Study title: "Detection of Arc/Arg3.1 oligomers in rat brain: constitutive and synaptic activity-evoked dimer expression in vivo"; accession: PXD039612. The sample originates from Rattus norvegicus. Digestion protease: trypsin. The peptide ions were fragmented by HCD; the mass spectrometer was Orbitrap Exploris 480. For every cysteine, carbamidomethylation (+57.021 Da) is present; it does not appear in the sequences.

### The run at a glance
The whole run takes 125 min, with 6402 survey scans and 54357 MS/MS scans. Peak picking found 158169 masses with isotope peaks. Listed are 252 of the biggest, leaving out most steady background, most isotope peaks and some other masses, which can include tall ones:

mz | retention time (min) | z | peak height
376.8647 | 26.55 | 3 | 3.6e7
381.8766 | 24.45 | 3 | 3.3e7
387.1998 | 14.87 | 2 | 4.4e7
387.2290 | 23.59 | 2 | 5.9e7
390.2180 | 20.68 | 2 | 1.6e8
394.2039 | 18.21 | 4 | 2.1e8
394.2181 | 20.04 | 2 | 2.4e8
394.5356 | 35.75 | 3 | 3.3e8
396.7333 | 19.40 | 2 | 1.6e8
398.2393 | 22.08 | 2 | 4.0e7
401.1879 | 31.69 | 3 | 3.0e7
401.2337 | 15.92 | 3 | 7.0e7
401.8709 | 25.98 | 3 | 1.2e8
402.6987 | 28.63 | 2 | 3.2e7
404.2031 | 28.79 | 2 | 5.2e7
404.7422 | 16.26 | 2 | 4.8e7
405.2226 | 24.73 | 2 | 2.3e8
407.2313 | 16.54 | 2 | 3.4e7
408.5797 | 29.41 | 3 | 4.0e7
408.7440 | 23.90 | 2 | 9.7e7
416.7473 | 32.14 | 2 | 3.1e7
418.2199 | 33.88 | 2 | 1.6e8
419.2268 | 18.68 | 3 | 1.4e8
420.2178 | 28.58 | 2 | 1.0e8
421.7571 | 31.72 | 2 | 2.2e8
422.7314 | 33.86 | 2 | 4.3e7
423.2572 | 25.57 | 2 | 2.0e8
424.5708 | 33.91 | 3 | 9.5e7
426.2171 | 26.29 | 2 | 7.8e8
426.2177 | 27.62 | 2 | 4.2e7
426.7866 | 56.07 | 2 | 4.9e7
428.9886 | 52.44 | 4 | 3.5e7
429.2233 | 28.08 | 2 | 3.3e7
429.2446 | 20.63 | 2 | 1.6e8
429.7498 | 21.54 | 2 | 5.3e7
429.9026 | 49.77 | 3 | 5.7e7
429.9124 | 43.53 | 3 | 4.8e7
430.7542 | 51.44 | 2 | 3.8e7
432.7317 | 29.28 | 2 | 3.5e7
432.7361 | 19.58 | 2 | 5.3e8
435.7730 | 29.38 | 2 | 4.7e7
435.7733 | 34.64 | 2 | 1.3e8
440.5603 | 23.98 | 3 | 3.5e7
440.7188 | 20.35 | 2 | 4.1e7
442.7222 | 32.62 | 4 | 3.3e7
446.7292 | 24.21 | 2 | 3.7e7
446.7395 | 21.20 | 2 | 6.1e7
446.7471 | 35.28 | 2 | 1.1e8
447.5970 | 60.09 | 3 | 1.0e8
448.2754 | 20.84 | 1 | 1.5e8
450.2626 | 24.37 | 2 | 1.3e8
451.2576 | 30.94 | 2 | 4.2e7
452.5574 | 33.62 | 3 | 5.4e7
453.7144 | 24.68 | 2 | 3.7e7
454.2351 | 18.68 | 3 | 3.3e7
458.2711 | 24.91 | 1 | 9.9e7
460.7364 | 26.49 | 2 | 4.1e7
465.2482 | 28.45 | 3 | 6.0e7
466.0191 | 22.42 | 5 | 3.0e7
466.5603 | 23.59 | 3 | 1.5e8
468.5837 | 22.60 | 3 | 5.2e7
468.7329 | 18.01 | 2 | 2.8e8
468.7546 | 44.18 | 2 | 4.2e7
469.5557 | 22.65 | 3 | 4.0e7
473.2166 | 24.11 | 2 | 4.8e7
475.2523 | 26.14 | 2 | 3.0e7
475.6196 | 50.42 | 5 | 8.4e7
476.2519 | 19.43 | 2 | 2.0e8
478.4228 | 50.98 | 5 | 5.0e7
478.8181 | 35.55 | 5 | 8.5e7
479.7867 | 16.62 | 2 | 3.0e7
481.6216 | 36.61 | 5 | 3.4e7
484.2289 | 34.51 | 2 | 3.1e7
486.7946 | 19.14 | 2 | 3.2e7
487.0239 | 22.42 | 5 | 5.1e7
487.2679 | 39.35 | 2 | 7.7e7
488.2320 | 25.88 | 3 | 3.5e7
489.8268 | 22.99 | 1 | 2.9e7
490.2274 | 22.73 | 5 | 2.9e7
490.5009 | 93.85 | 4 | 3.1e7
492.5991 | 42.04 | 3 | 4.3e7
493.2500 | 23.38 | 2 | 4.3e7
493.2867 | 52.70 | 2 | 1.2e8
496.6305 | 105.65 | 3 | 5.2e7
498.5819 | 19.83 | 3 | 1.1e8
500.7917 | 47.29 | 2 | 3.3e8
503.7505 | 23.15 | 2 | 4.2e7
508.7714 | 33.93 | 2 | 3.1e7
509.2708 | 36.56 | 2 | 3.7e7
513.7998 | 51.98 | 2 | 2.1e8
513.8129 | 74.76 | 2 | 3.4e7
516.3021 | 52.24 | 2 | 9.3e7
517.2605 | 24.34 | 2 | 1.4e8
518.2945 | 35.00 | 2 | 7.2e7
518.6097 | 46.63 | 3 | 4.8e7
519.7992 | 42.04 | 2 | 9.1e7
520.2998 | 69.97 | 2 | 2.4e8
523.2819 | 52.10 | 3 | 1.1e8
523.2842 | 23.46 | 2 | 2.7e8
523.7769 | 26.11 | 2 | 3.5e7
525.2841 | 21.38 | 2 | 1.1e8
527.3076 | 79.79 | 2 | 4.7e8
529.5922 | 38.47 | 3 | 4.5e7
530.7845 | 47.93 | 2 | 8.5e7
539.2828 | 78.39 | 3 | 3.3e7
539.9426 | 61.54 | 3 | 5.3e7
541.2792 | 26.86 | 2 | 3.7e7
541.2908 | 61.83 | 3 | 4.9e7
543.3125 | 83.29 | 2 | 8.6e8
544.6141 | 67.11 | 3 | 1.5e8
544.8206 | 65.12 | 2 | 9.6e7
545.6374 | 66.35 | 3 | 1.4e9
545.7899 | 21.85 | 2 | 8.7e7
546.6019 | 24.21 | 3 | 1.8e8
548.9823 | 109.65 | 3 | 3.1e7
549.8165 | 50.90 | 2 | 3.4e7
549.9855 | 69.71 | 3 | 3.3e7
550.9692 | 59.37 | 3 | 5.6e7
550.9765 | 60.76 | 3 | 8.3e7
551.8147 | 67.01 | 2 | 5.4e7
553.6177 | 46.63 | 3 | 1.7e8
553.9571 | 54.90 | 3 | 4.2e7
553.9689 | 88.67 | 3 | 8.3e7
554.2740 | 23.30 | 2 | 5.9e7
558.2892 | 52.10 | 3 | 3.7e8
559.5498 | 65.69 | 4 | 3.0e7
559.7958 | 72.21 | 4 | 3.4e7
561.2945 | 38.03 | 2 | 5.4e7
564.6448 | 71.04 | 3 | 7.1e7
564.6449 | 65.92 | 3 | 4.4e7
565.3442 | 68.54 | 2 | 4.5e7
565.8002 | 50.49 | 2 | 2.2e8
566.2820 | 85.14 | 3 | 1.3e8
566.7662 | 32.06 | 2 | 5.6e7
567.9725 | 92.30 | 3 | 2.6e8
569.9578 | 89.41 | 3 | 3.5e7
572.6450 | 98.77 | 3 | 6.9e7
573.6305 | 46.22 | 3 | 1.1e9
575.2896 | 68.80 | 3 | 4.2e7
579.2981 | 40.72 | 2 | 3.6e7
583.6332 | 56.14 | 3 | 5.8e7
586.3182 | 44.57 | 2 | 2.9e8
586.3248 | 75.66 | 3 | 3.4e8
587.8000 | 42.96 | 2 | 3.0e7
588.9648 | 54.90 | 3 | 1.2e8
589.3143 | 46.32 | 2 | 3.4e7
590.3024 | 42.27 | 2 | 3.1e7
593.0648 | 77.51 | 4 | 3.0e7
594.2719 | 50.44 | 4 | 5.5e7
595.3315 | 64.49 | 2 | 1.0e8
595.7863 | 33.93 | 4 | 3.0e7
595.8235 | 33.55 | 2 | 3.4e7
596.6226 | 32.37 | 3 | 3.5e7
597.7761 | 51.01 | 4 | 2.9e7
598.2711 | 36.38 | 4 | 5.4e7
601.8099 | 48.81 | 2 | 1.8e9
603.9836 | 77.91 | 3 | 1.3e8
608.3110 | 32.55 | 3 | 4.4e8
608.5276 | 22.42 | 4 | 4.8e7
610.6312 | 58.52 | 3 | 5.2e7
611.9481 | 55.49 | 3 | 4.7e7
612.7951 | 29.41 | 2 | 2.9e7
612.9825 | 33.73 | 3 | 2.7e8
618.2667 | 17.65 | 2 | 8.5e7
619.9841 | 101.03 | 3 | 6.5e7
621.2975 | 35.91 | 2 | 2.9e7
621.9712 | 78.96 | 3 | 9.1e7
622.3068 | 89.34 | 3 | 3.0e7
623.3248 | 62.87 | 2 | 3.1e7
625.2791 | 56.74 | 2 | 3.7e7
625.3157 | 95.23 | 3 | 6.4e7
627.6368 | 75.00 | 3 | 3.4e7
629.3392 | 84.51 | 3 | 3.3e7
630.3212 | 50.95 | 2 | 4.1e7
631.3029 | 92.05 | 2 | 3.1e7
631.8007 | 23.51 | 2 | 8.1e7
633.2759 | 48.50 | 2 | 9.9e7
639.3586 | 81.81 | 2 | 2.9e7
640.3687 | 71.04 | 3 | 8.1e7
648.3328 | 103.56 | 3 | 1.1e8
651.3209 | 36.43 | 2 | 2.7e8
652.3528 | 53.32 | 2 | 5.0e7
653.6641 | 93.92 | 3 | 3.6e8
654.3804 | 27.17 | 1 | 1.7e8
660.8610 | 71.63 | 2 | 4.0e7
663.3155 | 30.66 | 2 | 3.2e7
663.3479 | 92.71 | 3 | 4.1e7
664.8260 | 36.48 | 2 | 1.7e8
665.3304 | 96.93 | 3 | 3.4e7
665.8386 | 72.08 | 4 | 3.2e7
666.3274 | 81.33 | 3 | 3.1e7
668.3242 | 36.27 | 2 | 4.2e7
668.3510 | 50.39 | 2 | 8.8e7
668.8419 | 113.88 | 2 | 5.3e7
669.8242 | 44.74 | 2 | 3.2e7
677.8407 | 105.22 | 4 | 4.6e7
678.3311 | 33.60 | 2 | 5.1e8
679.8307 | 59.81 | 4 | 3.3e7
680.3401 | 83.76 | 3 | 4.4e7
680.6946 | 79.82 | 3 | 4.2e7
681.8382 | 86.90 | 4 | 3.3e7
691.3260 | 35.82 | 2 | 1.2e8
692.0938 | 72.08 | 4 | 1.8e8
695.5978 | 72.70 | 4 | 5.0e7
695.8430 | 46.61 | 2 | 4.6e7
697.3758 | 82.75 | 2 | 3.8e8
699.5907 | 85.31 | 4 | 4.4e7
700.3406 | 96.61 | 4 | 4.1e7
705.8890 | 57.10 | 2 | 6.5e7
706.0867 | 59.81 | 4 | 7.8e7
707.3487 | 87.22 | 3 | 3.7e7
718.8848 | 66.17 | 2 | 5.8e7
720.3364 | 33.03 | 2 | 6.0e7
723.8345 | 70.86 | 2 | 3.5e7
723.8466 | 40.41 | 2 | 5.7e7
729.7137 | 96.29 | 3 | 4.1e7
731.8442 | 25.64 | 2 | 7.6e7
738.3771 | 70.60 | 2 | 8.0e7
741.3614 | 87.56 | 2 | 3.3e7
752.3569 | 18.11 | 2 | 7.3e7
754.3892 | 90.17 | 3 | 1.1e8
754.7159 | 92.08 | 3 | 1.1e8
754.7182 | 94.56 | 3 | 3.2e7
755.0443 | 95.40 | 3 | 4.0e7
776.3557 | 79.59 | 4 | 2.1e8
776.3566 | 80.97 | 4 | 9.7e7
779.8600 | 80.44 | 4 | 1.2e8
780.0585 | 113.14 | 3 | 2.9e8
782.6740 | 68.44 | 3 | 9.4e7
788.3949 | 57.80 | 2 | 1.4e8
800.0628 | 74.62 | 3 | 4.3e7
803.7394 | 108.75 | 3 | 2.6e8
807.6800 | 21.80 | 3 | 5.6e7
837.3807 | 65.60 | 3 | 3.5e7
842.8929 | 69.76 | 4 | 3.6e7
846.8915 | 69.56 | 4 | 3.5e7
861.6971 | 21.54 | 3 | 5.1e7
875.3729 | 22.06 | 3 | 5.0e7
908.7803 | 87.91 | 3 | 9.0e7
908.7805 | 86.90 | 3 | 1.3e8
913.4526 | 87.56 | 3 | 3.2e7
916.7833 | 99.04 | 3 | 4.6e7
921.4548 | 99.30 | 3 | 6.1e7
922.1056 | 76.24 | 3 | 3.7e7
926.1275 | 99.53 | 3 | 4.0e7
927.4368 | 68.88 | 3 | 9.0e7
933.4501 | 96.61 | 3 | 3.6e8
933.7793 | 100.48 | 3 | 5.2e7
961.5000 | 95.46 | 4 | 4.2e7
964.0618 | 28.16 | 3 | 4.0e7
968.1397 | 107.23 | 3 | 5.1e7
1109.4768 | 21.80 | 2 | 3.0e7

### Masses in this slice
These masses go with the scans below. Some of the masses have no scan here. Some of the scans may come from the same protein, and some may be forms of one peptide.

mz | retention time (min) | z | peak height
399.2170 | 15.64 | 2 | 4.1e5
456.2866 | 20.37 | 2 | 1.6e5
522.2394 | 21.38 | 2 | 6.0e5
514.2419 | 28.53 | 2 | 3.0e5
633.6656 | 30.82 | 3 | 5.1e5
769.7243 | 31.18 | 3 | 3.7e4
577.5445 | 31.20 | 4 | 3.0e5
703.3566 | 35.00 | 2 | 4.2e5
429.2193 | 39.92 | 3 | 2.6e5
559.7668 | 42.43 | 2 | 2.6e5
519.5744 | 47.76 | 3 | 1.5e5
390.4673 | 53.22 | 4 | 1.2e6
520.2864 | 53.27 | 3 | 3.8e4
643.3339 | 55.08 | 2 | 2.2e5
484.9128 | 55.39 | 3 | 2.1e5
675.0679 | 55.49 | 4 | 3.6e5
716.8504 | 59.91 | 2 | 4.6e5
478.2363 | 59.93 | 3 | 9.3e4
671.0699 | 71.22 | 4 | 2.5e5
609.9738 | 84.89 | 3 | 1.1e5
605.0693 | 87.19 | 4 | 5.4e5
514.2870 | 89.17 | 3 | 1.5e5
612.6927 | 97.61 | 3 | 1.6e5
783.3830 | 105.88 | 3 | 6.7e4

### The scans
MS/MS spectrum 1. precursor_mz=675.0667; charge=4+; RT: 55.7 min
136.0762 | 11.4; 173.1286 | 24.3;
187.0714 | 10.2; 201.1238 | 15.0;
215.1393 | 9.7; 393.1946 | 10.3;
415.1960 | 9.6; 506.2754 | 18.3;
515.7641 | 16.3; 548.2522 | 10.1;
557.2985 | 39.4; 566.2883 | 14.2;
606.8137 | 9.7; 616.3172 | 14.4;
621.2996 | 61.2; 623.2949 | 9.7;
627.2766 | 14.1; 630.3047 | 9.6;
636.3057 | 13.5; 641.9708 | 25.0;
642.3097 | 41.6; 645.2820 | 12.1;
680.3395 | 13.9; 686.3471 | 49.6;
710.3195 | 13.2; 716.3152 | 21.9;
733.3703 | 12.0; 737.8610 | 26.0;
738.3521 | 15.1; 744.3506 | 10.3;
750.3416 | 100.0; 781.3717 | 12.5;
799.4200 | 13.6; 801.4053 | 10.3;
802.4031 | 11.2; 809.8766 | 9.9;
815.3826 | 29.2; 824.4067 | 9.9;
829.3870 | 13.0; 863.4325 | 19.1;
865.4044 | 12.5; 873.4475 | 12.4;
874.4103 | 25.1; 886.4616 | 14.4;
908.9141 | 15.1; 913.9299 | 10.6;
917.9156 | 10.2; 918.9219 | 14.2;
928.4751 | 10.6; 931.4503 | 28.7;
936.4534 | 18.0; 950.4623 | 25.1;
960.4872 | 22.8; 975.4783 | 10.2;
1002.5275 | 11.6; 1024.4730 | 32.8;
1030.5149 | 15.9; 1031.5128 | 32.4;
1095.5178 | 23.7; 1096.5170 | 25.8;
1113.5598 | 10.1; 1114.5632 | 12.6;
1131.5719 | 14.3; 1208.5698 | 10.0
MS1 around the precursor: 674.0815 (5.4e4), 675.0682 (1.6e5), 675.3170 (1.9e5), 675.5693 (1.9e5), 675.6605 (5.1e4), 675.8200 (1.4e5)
Fragment annotation:
y3+	393.1946
y4+	506.2754
y5+	621.2996
y6+	750.3416
y7+	863.4325
y8+	950.4623
b5+	616.3172
b7+	802.4031
b8+	931.4503
b9+	1030.5149
b9++	515.7641
b10+	1131.5719
b10++	566.2883
b12++	680.3395
b13++	737.8610
b14++	781.3717
b15++	809.8766
b16++	874.4103
b17++	917.9156
b20++	1096.5170
y6-CH4SO+	686.3471
y8-CH4SO+	886.4616
b10-H2O+	1113.5598
b11-H2O++	606.8137
b16-H2O++	865.4044
b17-H2O++	908.9141
a9+	1002.5275
internal-VT-CO	173.1286
internal-GE	187.0714
internal-VT	201.1238
b10-H2O+ 13C	1114.5632
Ranking:
- KREDSVSEVTVEDSGESLEDLM(+15.99)AR - 0.99
From: Ubiquitin-like modifier-activating enzyme 5 (Uba5, Q5M7A4)

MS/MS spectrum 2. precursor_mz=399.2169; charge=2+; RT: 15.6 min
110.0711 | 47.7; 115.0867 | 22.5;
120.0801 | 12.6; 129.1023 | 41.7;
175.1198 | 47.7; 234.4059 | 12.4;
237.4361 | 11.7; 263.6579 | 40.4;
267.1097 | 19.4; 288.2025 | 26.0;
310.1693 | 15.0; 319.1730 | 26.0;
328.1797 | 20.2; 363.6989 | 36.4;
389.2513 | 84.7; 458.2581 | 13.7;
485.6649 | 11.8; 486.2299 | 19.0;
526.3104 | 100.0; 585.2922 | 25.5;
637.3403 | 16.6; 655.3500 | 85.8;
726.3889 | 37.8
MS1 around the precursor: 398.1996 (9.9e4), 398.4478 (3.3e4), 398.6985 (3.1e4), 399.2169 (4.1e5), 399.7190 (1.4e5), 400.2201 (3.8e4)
Fragment annotation:
y1+	175.1198
y2+	288.2025
y3+	389.2513
y4+	526.3104
y4++	263.6579
y5+	655.3500
y5++	328.1797
y6+	726.3889
y6++	363.6989
y5-H2O+	637.3403
y5-H2O++	319.1730
a2+	115.0867
internal-EH	267.1097
imm. H	110.0711
Ranking:
- AAEHTLR - 0.99
From: Ubiquitin-like modifier-activating enzyme 5 (Uba5, Q5M7A4)

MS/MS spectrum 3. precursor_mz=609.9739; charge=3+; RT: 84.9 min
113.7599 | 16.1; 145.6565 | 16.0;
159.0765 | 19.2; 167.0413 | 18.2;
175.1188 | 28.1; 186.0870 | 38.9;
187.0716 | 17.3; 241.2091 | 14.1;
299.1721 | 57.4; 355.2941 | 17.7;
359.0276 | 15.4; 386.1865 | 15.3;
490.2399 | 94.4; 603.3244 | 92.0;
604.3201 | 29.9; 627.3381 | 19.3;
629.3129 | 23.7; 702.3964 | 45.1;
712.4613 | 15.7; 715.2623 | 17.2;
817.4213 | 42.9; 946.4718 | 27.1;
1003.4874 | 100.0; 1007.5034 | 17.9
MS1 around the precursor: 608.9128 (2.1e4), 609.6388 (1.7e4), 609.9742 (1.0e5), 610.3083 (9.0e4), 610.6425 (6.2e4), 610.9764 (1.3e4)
Fragment annotation:
y1+	175.1188
y3+	490.2399
y4+	603.3244
y5+	702.3964
y6+	817.4213
y7+	946.4718
y8+	1003.4874
b2+	186.0870
b3+	299.1721
b6+	629.3129
internal-GE-CO	159.0765
internal-GE	187.0716
Ranking:
- GQLICGPVGEDVLWER - 0.99
From: cysteine--tRNA ligase (Cars2, A0ABZ3NNM1)

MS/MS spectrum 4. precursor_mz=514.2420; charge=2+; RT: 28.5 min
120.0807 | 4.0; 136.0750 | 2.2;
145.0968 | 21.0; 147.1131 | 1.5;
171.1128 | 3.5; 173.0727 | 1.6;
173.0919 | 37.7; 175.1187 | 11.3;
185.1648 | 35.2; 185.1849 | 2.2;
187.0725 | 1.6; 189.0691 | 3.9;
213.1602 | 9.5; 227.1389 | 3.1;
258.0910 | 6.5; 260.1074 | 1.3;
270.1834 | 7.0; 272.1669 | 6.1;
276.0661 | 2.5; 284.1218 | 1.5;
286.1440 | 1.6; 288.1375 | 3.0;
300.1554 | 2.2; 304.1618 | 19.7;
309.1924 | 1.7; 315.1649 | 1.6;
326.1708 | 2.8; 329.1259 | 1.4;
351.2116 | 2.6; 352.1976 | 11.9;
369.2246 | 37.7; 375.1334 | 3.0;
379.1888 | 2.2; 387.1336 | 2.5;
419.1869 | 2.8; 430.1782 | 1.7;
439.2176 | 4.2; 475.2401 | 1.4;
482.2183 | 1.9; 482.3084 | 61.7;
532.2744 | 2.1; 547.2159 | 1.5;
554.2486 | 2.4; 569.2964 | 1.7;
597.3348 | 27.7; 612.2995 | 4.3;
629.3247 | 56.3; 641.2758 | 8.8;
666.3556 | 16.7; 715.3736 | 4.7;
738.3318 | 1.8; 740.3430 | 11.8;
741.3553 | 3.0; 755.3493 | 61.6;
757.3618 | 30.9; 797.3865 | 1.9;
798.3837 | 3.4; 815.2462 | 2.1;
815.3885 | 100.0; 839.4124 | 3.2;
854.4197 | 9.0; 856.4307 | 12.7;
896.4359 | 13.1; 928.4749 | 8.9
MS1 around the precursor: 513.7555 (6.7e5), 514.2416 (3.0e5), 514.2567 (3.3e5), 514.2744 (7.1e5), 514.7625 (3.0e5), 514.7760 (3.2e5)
Fragment annotation:
y1+	147.1131
y3+	439.2176
y4+	554.2486
y5+	641.2758
y6+	740.3430
y7+	839.4124
y8+	896.4359
b2+	189.0691
b3+	288.1375
imm. Y	136.0750
Ranking:
- MGVVSDYEK - 0.90
From: Ubiquitin-like modifier-activating enzyme 5 (Uba5, Q5M7A4)
Further peaks fit a co-eluting peptide: TAVCDIPPR, charge 2, m/z 514.76; its peaks: b2+ 173.0919, y1+ 175.1187, y3+ 369.2246, y4+ 482.3084, b5+ 547.2159, y5+ 597.3348, y6+ 757.3618, y7+ 856.4307

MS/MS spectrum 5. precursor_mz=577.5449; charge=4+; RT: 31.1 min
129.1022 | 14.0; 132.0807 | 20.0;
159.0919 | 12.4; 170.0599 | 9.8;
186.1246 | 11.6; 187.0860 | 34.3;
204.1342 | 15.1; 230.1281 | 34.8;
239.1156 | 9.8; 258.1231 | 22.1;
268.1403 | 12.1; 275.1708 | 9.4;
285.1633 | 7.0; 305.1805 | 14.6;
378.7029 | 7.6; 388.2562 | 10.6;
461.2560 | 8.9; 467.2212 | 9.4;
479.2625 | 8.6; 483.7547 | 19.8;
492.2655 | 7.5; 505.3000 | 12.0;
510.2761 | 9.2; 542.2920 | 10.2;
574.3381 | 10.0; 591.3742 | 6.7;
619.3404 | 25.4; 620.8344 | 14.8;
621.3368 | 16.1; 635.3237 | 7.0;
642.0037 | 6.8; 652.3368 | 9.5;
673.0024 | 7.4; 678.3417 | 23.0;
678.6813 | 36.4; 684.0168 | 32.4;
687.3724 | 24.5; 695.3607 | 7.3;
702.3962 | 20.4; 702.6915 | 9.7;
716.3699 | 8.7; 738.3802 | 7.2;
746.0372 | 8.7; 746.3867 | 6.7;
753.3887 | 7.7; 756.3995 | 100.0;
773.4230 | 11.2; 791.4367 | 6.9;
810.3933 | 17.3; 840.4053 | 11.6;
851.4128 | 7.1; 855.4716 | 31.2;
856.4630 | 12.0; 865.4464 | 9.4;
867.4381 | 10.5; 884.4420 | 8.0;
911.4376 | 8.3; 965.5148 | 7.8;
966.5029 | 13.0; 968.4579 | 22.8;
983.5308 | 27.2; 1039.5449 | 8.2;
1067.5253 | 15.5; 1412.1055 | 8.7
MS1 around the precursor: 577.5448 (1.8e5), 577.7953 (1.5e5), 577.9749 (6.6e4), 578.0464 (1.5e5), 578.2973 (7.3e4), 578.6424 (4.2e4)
Fragment annotation:
y2+	204.1342
y3+	305.1805
y5+	505.3000
y6+	619.3404
y7+	756.3995
y7++	378.7029
y8+	855.4716
y9+	983.5308
y9++	492.2655
y12++	620.8344
y13++	678.3417
y19+++	684.0168
y20+++	746.0372
b2+	258.1231
y1-H2O+	129.1022
y2-H2O+	186.1246
y7-H2O+	738.3802
y9-H2O+	965.5148
y9-NH3+	966.5029
y9-NH3++	483.7547
a2+	230.1281
internal-QRPQ	510.2761
imm. W	159.0919
y12++ 13C	621.3368
Ranking:
- AWQRPQGQDTGVQVHNSLTGK - 0.99
From: cysteine--tRNA ligase (Cars2, A0ABZ3NNM1)

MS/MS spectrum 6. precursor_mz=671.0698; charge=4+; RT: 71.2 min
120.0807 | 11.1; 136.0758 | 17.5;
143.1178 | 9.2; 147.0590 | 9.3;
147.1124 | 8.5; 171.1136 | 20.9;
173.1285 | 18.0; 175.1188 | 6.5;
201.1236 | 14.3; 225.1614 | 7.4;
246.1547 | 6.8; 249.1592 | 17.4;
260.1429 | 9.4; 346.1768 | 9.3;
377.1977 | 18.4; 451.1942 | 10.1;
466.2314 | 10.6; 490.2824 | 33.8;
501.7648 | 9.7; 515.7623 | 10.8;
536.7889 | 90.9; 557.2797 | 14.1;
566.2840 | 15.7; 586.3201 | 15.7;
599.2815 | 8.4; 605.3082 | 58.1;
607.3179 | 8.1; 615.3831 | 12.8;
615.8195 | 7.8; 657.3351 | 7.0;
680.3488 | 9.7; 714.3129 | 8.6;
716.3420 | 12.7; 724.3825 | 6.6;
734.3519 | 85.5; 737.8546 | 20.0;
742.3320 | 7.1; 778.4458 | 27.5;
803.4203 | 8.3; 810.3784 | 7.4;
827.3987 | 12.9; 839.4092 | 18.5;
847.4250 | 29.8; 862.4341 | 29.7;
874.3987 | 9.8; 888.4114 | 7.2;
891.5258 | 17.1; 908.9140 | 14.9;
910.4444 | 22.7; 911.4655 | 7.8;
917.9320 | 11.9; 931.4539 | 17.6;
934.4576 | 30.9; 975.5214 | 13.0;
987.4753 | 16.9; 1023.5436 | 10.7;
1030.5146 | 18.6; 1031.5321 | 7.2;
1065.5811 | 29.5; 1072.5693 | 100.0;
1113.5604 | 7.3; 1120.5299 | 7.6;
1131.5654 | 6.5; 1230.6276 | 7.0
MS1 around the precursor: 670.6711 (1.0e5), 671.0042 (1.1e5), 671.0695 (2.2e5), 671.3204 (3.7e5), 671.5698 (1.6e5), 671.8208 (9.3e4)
Compared with scan 1, the neutral mass is about 15.99 Da lighter. Shared peaks include that scan's b9+, b9++, b10+, b10++, b12++, b13++, b16++ and b17++. Shifted by that mass: scan 1's y3+ to 377.1977, y4+ to 490.2824, y5+ to 605.3082, y6+ to 734.3519, y7+ to 847.4250.
Fragment annotation:
y1+	175.1188
y2+	246.1547
y3+	377.1977
y4+	490.2824
y5+	605.3082
y6+	734.3519
y7+	847.4250
y8+	934.4576
y10+	1120.5299
b8+	931.4539
b8++	466.2314
b9+	1030.5146
b9++	515.7623
b10+	1131.5654
b10++	566.2840
b11+	1230.6276
b11++	615.8195
b12++	680.3488
b13++	737.8546
b16++	874.3987
b17++	917.9320
y6-H2O+	716.3420
b5-NH3+	599.2815
b10-H2O+	1113.5604
b10-H2O++	557.2797
b11-NH3++	607.3179
b17-H2O++	908.9140
internal-VT-CO	173.1285
internal-VT	201.1236
Ranking:
- KREDSVSEVTVEDSGESLEDLMAR - 0.99
From: Ubiquitin-like modifier-activating enzyme 5 (Uba5, Q5M7A4)

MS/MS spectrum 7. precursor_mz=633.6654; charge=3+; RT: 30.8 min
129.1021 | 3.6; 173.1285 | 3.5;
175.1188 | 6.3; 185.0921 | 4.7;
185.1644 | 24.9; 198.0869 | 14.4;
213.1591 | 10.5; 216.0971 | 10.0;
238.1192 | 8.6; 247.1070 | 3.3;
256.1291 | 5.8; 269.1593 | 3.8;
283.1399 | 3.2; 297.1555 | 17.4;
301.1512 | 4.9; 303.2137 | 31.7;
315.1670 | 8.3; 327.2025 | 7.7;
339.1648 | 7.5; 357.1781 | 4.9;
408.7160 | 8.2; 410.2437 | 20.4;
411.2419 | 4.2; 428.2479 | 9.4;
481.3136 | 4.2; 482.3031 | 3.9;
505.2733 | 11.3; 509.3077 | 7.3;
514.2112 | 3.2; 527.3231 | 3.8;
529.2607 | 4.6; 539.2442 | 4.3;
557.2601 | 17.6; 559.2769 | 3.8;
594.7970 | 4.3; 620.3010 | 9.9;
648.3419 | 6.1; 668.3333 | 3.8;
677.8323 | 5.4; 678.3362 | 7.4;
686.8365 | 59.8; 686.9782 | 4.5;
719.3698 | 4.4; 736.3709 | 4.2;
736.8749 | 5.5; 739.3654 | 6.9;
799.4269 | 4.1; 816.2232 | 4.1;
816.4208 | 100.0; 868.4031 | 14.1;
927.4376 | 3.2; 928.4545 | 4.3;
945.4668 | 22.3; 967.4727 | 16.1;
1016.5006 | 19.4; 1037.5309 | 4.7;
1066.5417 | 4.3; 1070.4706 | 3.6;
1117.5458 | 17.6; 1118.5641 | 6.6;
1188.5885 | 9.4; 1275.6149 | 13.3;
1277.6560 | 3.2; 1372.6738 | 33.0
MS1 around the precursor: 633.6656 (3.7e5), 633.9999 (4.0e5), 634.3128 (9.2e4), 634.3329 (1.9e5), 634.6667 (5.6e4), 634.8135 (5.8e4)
Fragment annotation:
y1+	175.1188
y2+	303.2137
y4+	505.2733
y5+	620.3010
y6+	719.3698
y7+	816.4208
y7++	408.7160
y8+	945.4668
y9+	1016.5006
y10+	1117.5458
y10++	559.2769
y11+	1188.5885
y11++	594.7970
y12+	1275.6149
y13+	1372.6738
y13++	686.8365
y14++	736.3709
b2+	213.1591
b3+	327.2025
b4+	428.2479
b5+	527.3231
y13-H2O++	677.8323
b4-H2O+	410.2437
b5-H2O+	509.3077
b11-NH3+	1066.5417
a2+	185.1644
internal-PS	185.0921
internal-NT-H2O	198.0869
internal-NT	216.0971
internal-PSA-H2O	238.1192
internal-PSA	256.1291
internal-VNT-H2O	297.1555
internal-VNT	315.1670
internal-PSAT	357.1781
internal-PVDSD	514.2112
internal-PSATAE	557.2601
y13-H2O++ 13C	678.3362
y14++ 13C	736.8749
Ranking:
- LVNTVPSATAEPVDSDKR - 0.99
From: cysteine--tRNA ligase (Cars2, A0ABZ3NNM1)

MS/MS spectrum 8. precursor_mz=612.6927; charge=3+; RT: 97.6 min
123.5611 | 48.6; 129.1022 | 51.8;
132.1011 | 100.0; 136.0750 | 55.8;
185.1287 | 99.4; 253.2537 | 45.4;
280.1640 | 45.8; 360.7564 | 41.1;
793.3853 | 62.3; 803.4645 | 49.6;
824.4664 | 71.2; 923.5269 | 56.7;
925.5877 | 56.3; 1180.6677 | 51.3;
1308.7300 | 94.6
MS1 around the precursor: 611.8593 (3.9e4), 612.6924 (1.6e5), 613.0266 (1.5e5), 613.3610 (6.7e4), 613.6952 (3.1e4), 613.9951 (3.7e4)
Fragment annotation:
y1+	132.1011
y8+	925.5877
b2+	185.1287
b11+	1308.7300
b14++	803.4645
Ranking:
- IALENQLEQLRPVTVL - 0.90
From: Similar to RalBP1 associated Eps domain containing protein 2 (RalBP1-interacting protein 2) (Predicted) (Reps2, A6K2P2)

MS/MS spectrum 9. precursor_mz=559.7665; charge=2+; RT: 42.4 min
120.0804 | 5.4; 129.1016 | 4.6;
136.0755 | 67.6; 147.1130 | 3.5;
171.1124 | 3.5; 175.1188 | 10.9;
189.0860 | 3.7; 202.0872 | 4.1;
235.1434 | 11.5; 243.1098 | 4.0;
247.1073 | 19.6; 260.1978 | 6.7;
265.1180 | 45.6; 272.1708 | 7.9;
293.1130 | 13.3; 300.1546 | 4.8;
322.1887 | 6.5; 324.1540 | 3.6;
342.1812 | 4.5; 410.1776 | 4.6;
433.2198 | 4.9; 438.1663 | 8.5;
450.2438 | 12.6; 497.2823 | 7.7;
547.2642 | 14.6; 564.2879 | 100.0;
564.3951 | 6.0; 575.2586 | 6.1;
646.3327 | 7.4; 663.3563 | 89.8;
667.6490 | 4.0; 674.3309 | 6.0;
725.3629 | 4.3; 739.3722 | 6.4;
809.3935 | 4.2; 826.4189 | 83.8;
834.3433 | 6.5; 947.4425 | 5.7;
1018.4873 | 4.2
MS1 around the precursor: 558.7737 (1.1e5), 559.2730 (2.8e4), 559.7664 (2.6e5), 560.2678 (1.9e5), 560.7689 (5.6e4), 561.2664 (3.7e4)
Fragment annotation:
y1+	175.1188
y2+	322.1887
y3+	450.2438
y4+	564.2879
y5+	663.3563
y6+	826.4189
b2+	293.1130
y3-NH3+	433.2198
y4-NH3+	547.2642
y5-NH3+	646.3327
y6-NH3+	809.3935
b3-H2O+	438.1663
a2+	265.1180
internal-NQ	243.1098
imm. F	120.0804
imm. Y	136.0755
Ranking:
- EYYVNQFR - 0.99
From: Similar to RalBP1 associated Eps domain containing protein 2 (RalBP1-interacting protein 2) (Predicted) (Reps2, A6K2P2)

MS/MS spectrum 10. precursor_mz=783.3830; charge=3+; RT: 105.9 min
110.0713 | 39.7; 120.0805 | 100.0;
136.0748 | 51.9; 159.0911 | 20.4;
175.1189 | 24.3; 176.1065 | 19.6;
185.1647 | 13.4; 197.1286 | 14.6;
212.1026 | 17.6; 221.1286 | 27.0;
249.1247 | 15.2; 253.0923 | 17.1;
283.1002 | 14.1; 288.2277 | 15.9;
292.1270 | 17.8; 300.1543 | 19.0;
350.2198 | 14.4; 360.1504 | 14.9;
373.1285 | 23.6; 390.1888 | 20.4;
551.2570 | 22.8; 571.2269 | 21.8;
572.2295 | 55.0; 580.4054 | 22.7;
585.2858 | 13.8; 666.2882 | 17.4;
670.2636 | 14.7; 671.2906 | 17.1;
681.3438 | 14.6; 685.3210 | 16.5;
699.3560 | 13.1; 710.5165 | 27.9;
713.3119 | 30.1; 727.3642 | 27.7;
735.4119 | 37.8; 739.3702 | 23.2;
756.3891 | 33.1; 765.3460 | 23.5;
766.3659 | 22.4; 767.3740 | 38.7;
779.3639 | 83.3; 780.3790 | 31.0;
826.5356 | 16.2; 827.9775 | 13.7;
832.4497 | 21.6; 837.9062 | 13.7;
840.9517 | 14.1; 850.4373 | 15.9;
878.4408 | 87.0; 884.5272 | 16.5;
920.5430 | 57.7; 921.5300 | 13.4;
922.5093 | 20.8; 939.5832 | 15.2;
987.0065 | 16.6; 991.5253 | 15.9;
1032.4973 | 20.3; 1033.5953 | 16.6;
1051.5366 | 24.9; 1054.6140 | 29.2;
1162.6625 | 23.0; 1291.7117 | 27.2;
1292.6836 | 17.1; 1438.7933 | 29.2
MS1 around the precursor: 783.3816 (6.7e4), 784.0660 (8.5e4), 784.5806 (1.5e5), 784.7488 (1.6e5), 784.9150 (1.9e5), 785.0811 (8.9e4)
Fragment annotation: none
Ranking: unknown

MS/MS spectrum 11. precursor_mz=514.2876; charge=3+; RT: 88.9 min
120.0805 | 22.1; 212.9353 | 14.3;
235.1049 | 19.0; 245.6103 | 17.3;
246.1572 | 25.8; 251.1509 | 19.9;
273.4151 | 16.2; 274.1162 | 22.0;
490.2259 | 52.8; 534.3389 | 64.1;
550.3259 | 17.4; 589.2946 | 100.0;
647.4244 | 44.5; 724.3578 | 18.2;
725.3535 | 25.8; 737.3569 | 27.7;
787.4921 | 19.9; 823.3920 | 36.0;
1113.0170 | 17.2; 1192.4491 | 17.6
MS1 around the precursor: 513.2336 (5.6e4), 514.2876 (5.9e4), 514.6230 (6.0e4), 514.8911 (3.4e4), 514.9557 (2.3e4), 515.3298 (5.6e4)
Fragment annotation:
y2+	246.1572
y4+	490.2259
y5+	589.2946
y7+	823.3920
b2+	251.1509
b5+	534.3389
b6+	647.4244
b8-H2O+	787.4921
imm. F	120.0805
Ranking:
- HLLLGLASFVEDAR - 0.99
From: cysteine--tRNA ligase (Cars2, A0ABZ3NNM1)

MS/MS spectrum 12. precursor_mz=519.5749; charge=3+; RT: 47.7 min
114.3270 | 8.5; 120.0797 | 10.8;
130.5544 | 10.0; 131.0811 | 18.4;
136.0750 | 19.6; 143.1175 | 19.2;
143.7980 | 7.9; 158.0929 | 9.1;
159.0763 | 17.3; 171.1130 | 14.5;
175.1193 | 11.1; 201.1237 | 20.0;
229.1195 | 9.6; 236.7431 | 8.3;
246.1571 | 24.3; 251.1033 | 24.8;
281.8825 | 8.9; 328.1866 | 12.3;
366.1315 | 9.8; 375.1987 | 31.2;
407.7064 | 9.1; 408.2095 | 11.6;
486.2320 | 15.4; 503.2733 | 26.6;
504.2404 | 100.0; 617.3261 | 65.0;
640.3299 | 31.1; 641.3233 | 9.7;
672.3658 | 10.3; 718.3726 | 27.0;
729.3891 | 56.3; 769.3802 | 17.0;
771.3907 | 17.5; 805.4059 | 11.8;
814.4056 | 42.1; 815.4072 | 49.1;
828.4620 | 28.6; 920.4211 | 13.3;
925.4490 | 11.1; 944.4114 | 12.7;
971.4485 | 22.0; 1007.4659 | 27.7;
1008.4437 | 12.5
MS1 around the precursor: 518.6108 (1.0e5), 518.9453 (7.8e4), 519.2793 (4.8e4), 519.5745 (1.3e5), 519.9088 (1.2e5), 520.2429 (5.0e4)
Fragment annotation:
y1+	175.1193
y2+	246.1571
y3+	375.1987
y4+	504.2404
y5+	617.3261
y6+	718.3726
y7+	805.4059
y9+	1007.4659
b2+	159.0763
y1-NH3+	158.0929
y4-H2O+	486.2320
a2+	131.0811
internal-ID-CO	201.1237
internal-ID	229.1195
internal-YS	251.1033
internal-DYS	366.1315
imm. Y	136.0750
Ranking:
- SAIDYSDSTLEEAR - 0.99
From: cysteine--tRNA ligase (Cars2, A0ABZ3NNM1)

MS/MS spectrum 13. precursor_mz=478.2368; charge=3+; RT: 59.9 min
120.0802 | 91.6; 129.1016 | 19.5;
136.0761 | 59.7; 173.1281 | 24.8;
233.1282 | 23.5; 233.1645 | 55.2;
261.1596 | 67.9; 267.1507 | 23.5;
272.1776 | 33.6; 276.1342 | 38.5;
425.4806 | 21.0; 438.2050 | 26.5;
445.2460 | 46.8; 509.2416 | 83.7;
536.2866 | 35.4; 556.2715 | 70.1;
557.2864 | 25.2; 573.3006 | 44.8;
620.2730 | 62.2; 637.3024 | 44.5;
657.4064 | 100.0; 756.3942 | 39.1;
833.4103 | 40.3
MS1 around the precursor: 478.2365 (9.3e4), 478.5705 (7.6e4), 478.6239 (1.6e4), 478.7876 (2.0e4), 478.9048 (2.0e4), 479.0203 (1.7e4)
Fragment annotation:
y4+	438.2050
y5+	509.2416
y6+	637.3024
b2+	261.1596
b4+	536.2866
y1-H2O+	129.1016
y5-CH4SO+	445.2460
y6-CH4SO+	573.3006
y6-NH3+	620.2730
a2+	233.1645
internal-FQ	276.1342
imm. F	120.0802
imm. Y	136.0761
Ranking:
- LFFQPYQAGM(+15.99)SK - 0.90
From: Ubiquitin-like modifier-activating enzyme 5 (Uba5, Q5M7A4)

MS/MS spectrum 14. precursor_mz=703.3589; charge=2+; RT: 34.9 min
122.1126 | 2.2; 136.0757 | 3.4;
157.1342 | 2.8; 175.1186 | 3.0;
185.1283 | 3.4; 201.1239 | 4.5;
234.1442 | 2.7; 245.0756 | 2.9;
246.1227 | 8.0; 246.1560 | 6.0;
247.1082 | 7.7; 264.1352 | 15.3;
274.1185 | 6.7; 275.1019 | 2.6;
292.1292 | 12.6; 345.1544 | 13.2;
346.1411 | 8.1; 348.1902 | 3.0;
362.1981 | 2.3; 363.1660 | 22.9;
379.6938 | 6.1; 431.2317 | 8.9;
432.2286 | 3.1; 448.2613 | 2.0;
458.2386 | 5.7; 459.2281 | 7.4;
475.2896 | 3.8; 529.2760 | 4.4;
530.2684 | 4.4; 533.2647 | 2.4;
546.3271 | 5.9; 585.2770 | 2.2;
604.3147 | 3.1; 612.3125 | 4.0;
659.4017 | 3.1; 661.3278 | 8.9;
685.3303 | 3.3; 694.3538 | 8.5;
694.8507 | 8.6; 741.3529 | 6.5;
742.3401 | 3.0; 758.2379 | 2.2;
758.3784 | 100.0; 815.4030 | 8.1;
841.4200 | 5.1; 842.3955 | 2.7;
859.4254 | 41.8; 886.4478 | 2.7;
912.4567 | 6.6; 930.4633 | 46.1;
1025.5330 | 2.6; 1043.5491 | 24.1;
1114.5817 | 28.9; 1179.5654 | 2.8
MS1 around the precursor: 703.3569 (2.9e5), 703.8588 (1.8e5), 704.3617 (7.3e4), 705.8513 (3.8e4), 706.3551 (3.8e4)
Fragment annotation:
y1+	175.1186
y2+	246.1560
y5+	533.2647
y7+	661.3278
y8+	758.3784
y8++	379.6938
y9+	859.4254
y10+	930.4633
y11+	1043.5491
y12+	1114.5817
b2+	292.1292
b3+	363.1660
y8-NH3+	741.3529
y9-H2O+	841.4200
y9-NH3+	842.3955
y10-H2O+	912.4567
y11-H2O+	1025.5330
b2-H2O+	274.1185
b2-NH3+	275.1019
b3-H2O+	345.1544
b3-NH3+	346.1411
b4-H2O+	458.2386
b4-NH3+	459.2281
b5-H2O+	529.2760
a2+	264.1352
p-H2O++	694.3538
p-NH3++	694.8507
internal-AL-CO	157.1342
internal-AL	185.1283
internal-YAL	348.1902
imm. Y	136.0757
Ranking:
- QYALATPGATGEAR - 0.99
From: cysteine--tRNA ligase (Cars2, A0ABZ3NNM1)

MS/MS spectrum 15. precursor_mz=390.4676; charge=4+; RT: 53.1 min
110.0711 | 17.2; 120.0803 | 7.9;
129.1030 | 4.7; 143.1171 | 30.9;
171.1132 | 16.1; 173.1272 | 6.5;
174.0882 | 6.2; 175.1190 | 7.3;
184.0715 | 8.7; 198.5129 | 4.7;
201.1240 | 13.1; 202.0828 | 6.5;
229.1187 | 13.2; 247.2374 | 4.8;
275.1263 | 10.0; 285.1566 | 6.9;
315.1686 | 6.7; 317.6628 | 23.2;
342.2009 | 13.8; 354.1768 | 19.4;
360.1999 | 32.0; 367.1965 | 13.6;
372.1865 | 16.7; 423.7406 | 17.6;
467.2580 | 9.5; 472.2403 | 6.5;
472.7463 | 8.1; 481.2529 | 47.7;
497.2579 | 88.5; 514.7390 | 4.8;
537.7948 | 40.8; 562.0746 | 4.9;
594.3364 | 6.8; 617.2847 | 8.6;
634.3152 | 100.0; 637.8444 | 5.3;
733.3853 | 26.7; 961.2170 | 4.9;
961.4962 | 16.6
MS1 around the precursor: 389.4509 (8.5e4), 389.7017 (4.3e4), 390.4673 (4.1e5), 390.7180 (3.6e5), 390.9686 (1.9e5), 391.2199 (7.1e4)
Fragment annotation:
y1+	175.1190
y3+	360.1999
y4+	497.2579
y5+	634.3152
y5++	317.6628
y6+	733.3853
y6++	367.1965
y7++	423.7406
y8+	961.4962
y8++	481.2529
y9++	537.7948
y10++	594.3364
b2+	171.1132
b3+	285.1566
b4+	372.1865
y5-NH3+	617.2847
b4-H2O+	354.1768
b5-H2O+	467.2580
a2+	143.1171
internal-SI-CO	173.1272
internal-NS-CO	174.0882
internal-NS-H2O	184.0715
internal-SI	201.1240
internal-NS	202.0828
internal-LD	229.1187
internal-HH	275.1263
internal-NSI	315.1686
internal-ILD	342.2009
imm. H	110.0711
Ranking:
- AVNSILDLVHHANR - 0.99
From: cysteine--tRNA ligase (Cars2, A0ABZ3NNM1)

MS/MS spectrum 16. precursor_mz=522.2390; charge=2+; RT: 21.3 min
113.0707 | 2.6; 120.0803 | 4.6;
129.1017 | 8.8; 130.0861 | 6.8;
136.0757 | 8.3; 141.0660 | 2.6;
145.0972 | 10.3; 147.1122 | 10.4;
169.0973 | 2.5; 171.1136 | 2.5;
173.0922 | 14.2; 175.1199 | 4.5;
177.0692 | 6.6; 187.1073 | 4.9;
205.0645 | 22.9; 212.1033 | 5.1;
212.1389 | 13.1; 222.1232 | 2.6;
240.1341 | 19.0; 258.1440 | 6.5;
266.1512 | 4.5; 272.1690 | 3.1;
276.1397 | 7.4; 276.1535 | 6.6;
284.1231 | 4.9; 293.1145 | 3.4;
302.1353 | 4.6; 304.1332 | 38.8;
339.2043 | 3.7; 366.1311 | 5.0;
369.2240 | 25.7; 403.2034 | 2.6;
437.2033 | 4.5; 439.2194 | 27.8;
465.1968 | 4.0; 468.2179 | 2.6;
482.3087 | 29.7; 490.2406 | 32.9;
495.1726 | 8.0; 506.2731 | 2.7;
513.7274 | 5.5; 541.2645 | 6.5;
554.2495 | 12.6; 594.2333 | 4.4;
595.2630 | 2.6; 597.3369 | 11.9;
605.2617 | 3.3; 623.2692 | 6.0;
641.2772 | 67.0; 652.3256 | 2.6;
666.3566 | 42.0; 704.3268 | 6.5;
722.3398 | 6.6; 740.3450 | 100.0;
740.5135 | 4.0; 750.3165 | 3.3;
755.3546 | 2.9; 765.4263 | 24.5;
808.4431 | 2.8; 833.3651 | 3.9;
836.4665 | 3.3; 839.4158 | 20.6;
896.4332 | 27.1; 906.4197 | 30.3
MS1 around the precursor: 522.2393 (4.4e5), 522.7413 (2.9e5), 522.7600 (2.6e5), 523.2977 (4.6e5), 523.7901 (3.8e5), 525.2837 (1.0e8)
Compared with scan 4, the neutral mass is about 15.99 Da heavier. Shared peaks include scan 4's y1+, y3+, y4+, y5+, y6+, y7+ and y8+. Moved by the same mass: scan 4's b2+ to 205.0645, b3+ to 304.1332.
Fragment annotation:
y1+	147.1122
y2+	276.1535
y3+	439.2194
y4+	554.2495
y5+	641.2772
y6+	740.3450
y7+	839.4158
y8+	896.4332
b2+	205.0645
b3+	304.1332
b4+	403.2034
b5+	490.2406
b6+	605.2617
y1-H2O+	129.1017
y1-NH3+	130.0861
y2-H2O+	258.1440
y5-H2O+	623.2692
y6-H2O+	722.3398
b2-CH4SO+	141.0660
b3-CH4SO+	240.1341
b4-CH4SO+	339.2043
b6-CH4SO+	541.2645
b7-CH4SO+	704.3268
b7-H2O+	750.3165
b8-CH4SO+	833.3651
a2+	177.0692
a3+	276.1397
p-NH3++	513.7274
internal-VS-H2O	169.0973
internal-VS	187.1073
internal-VSD-H2O	284.1231
internal-YE	293.1145
internal-VSD	302.1353
internal-SDY	366.1311
internal-VSDY	465.1968
internal-SDYE	495.1726
imm. Y	136.0757
Ranking:
- M(+15.99)GVVSDYEK - 0.99
From: Ubiquitin-like modifier-activating enzyme 5 (Uba5, Q5M7A4)

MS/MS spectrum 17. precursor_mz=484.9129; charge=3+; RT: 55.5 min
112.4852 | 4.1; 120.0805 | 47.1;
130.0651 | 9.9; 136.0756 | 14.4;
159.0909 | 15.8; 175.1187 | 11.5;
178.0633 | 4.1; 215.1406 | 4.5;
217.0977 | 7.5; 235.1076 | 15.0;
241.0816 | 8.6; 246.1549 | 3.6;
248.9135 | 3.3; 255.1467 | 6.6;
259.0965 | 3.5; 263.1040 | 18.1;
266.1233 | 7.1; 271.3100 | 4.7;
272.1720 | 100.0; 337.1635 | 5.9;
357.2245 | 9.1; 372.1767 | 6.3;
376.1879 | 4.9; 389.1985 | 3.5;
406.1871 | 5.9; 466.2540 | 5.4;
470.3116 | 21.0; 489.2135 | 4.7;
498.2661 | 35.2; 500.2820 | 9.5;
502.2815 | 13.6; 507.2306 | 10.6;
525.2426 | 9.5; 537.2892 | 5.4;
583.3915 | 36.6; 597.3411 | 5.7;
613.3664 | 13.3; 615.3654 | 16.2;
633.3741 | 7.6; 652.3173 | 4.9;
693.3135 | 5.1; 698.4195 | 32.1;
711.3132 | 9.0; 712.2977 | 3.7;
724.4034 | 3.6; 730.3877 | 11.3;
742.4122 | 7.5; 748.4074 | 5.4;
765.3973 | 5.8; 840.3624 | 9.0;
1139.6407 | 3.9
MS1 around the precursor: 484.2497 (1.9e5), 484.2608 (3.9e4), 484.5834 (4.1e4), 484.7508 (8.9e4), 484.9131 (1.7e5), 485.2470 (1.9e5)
Fragment annotation:
y1+	175.1187
y2+	272.1720
y4+	500.2820
y5+	613.3664
y6+	742.4122
b3+	266.1233
b4+	337.1635
b6+	525.2426
b7+	711.3132
b8+	840.3624
y2-NH3+	255.1467
y6-H2O+	724.4034
b5-H2O+	406.1871
b6-H2O+	507.2306
b7-H2O+	693.3135
imm. W	159.0909
Ranking:
- GHAASTWELLDPR - 0.99
From: cysteine--tRNA ligase (Cars2, A0ABZ3NNM1)

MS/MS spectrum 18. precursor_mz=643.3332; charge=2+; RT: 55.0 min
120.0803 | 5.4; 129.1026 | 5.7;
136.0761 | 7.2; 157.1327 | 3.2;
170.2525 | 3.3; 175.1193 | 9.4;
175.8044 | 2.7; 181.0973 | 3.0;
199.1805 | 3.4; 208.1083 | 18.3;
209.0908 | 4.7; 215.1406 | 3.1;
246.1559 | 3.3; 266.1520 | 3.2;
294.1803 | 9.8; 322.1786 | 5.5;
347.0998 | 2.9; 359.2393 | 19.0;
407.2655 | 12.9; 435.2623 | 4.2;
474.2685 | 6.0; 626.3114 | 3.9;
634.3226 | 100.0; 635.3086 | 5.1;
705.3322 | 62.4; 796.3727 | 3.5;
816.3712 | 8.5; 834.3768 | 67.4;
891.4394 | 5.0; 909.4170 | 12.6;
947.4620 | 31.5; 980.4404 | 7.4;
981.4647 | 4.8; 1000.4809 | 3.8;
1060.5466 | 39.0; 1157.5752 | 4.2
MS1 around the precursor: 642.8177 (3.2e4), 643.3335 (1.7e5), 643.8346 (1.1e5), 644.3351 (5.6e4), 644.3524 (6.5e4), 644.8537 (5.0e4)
Fragment annotation:
y1+	175.1193
y3+	359.2393
y4+	474.2685
y6+	705.3322
y7+	834.3768
y8+	947.4620
y9+	1060.5466
y7-H2O+	816.3712
b2-H2O+	208.1083
b2-NH3+	209.0908
b3-NH3+	322.1786
b4-NH3+	435.2623
b8-H2O+	909.4170
b9-H2O+	980.4404
p-H2O++	634.3226
internal-ACD	347.0998
Ranking:
- QPLLEACDALR - 0.99
From: cysteine--tRNA ligase (Cars2, A0ABZ3NNM1)

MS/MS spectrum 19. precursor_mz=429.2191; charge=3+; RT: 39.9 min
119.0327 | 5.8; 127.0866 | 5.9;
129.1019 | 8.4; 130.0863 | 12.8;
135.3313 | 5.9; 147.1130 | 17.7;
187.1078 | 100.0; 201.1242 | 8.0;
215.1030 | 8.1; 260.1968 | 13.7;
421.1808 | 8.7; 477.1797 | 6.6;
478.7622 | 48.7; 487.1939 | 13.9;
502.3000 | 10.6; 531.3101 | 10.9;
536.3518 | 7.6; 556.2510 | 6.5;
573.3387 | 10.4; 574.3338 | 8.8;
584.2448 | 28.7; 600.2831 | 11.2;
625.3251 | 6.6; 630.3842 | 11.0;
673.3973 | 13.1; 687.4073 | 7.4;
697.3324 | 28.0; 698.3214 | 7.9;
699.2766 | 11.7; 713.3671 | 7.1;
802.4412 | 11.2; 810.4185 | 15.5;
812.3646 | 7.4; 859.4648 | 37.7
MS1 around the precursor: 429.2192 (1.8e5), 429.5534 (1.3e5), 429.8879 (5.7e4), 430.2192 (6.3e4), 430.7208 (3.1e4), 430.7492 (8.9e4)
Fragment annotation:
y1+	147.1130
y2+	260.1968
y4+	536.3518
y5+	673.3973
y6+	802.4412
y7+	859.4648
y8++	478.7622
b2+	215.1030
y1-H2O+	129.1019
y1-NH3+	130.0863
a2+	187.1078
internal-PGEH	421.1808
internal-GEHY	487.1939
internal-PGEHY	584.2448
internal-PGEHYI	697.3324
Ranking:
- DVDPGEHYIIK - 0.99
From: Arginase-1 (Arg1, P07824)

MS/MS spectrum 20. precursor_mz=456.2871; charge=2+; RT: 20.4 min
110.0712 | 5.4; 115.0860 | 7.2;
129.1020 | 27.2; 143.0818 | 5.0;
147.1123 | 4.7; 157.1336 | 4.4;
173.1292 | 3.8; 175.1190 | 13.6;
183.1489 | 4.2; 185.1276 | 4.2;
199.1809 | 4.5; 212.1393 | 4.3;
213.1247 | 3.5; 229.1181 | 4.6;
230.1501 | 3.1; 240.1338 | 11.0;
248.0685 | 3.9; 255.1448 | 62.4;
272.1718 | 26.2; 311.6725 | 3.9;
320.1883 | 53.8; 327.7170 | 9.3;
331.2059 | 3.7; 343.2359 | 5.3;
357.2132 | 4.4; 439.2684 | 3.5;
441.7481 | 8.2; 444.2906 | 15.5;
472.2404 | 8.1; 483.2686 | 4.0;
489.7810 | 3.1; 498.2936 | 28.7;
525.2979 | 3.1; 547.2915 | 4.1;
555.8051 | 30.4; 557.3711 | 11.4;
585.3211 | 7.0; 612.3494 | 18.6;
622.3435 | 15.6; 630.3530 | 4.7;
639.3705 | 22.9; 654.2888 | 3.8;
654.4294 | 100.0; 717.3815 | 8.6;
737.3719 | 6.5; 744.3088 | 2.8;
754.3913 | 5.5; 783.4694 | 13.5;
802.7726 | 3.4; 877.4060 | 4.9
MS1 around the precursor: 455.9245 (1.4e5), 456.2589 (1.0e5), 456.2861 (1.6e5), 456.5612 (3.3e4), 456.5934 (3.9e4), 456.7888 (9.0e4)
Fragment annotation:
y1+	175.1190
y3+	331.2059
y4+	444.2906
y5+	557.3711
y6+	654.4294
y6++	327.7170
y7+	783.4694
b2-H2O+	240.1338
a2+	230.1501
Ranking:
- KEPLIVGR - 0.99
From: cysteine--tRNA ligase (Cars2, A0ABZ3NNM1)

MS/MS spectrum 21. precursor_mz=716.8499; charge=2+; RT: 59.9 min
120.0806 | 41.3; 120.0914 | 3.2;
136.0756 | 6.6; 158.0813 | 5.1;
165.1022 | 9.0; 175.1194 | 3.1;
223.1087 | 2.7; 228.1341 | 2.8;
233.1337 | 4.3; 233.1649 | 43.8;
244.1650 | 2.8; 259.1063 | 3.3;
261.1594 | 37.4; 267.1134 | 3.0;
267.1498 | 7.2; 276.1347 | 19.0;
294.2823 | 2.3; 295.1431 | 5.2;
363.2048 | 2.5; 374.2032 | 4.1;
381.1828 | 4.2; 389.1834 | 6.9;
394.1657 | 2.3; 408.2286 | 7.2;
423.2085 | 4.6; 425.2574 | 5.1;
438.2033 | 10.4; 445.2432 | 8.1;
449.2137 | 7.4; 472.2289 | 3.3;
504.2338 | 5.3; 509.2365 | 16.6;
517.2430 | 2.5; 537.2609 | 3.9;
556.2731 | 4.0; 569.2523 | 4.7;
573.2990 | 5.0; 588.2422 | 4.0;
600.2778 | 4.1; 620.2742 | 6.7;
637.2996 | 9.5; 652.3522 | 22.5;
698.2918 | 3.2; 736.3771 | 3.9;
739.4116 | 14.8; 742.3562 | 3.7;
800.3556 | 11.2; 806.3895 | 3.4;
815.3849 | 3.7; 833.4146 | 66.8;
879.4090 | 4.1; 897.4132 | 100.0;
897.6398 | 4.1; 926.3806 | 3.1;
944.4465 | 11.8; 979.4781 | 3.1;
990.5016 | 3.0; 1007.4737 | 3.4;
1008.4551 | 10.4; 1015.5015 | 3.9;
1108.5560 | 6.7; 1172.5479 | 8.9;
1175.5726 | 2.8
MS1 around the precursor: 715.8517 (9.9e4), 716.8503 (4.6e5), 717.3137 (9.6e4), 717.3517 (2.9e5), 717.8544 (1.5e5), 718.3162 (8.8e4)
Same neutral mass as scan 13, in a different charge state and at about the same time. Recurring here: scan 13's b2+, y4+, y5+ and y6+.
Fragment annotation:
y3+	381.1828
y4+	438.2033
y5+	509.2365
y6+	637.2996
y7+	800.3556
y8+	897.4132
y8++	449.2137
y10+	1172.5479
b2+	261.1594
b3+	408.2286
y4-CH4SO+	374.2032
y5-CH4SO+	445.2432
y6-CH4SO+	573.2990
y6-NH3+	620.2742
y8-CH4SO+	833.4146
y8-H2O+	879.4090
y9-H2O+	1007.4737
y9-NH3+	1008.4551
y9-H2O++	504.2338
a2+	233.1649
internal-FF-CO	267.1498
internal-FQ	276.1347
internal-FF	295.1431
internal-QPY	389.1834
internal-QPYQ	517.2430
imm. F	120.0806
imm. Y	136.0756
Ranking:
- LFFQPYQAGM(+15.99)SK - 0.99
From: Ubiquitin-like modifier-activating enzyme 5 (Uba5, Q5M7A4)

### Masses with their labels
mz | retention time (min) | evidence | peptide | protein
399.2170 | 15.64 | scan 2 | AAEHTLR | Uba5
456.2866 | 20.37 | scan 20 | KEPLIVGR | Cars2
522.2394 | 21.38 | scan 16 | M(+15.99)GVVSDYEK | Uba5
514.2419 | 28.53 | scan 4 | MGVVSDYEK | Uba5
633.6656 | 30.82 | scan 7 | LVNTVPSATAEPVDSDKR | Cars2
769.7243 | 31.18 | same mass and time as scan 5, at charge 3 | AWQRPQGQDTGVQVHNSLTGK | Cars2
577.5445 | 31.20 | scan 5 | AWQRPQGQDTGVQVHNSLTGK | Cars2
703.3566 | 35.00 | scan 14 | QYALATPGATGEAR | Cars2
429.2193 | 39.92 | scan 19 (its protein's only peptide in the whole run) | DVDPGEHYIIK | Arg1 (rests on one peptide)
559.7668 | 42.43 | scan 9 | EYYVNQFR | Reps2
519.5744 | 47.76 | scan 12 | SAIDYSDSTLEEAR | Cars2
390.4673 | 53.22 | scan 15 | AVNSILDLVHHANR | Cars2
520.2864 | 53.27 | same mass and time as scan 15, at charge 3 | AVNSILDLVHHANR | Cars2
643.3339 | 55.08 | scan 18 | QPLLEACDALR | Cars2
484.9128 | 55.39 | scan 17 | GHAASTWELLDPR | Cars2
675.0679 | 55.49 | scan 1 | KREDSVSEVTVEDSGESLEDLM(+15.99)AR | Uba5
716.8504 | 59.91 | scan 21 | LFFQPYQAGM(+15.99)SK | Uba5
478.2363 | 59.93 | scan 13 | LFFQPYQAGM(+15.99)SK | Uba5
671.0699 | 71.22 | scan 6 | KREDSVSEVTVEDSGESLEDLMAR | Uba5
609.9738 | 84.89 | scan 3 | GQLICGPVGEDVLWER | Cars2
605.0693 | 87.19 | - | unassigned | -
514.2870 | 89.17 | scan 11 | HLLLGLASFVEDAR | Cars2
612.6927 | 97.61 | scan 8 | IALENQLEQLRPVTVL | Reps2
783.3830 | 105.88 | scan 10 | unassigned | -

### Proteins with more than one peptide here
- Scans 1, 2, 4, 6, 13, 16 and 21: 4 peptides of Ubiquitin-like modifier-activating enzyme 5 (Uba5, Q5M7A4). These scans cover residues 60-68, 114-125, 128-134 and 376-399 of its 403 residues.
- Scans 3, 5, 7, 11, 12, 14, 15, 17, 18 and 20: 10 peptides of cysteine--tRNA ligase (Cars2, A0ABZ3NNM1). These scans cover residues 26-54, 168-185, 312-339, 344-359, 380-393, 460-473, 481-491 and 505-517 of its 525 residues.
- Scans 8 and 9: 2 peptides of Similar to RalBP1 associated Eps domain containing protein 2 (RalBP1-interacting protein 2) (Predicted) (Reps2, A6K2P2). These scans cover residues 272-279 and 634-649 of its 649 residues.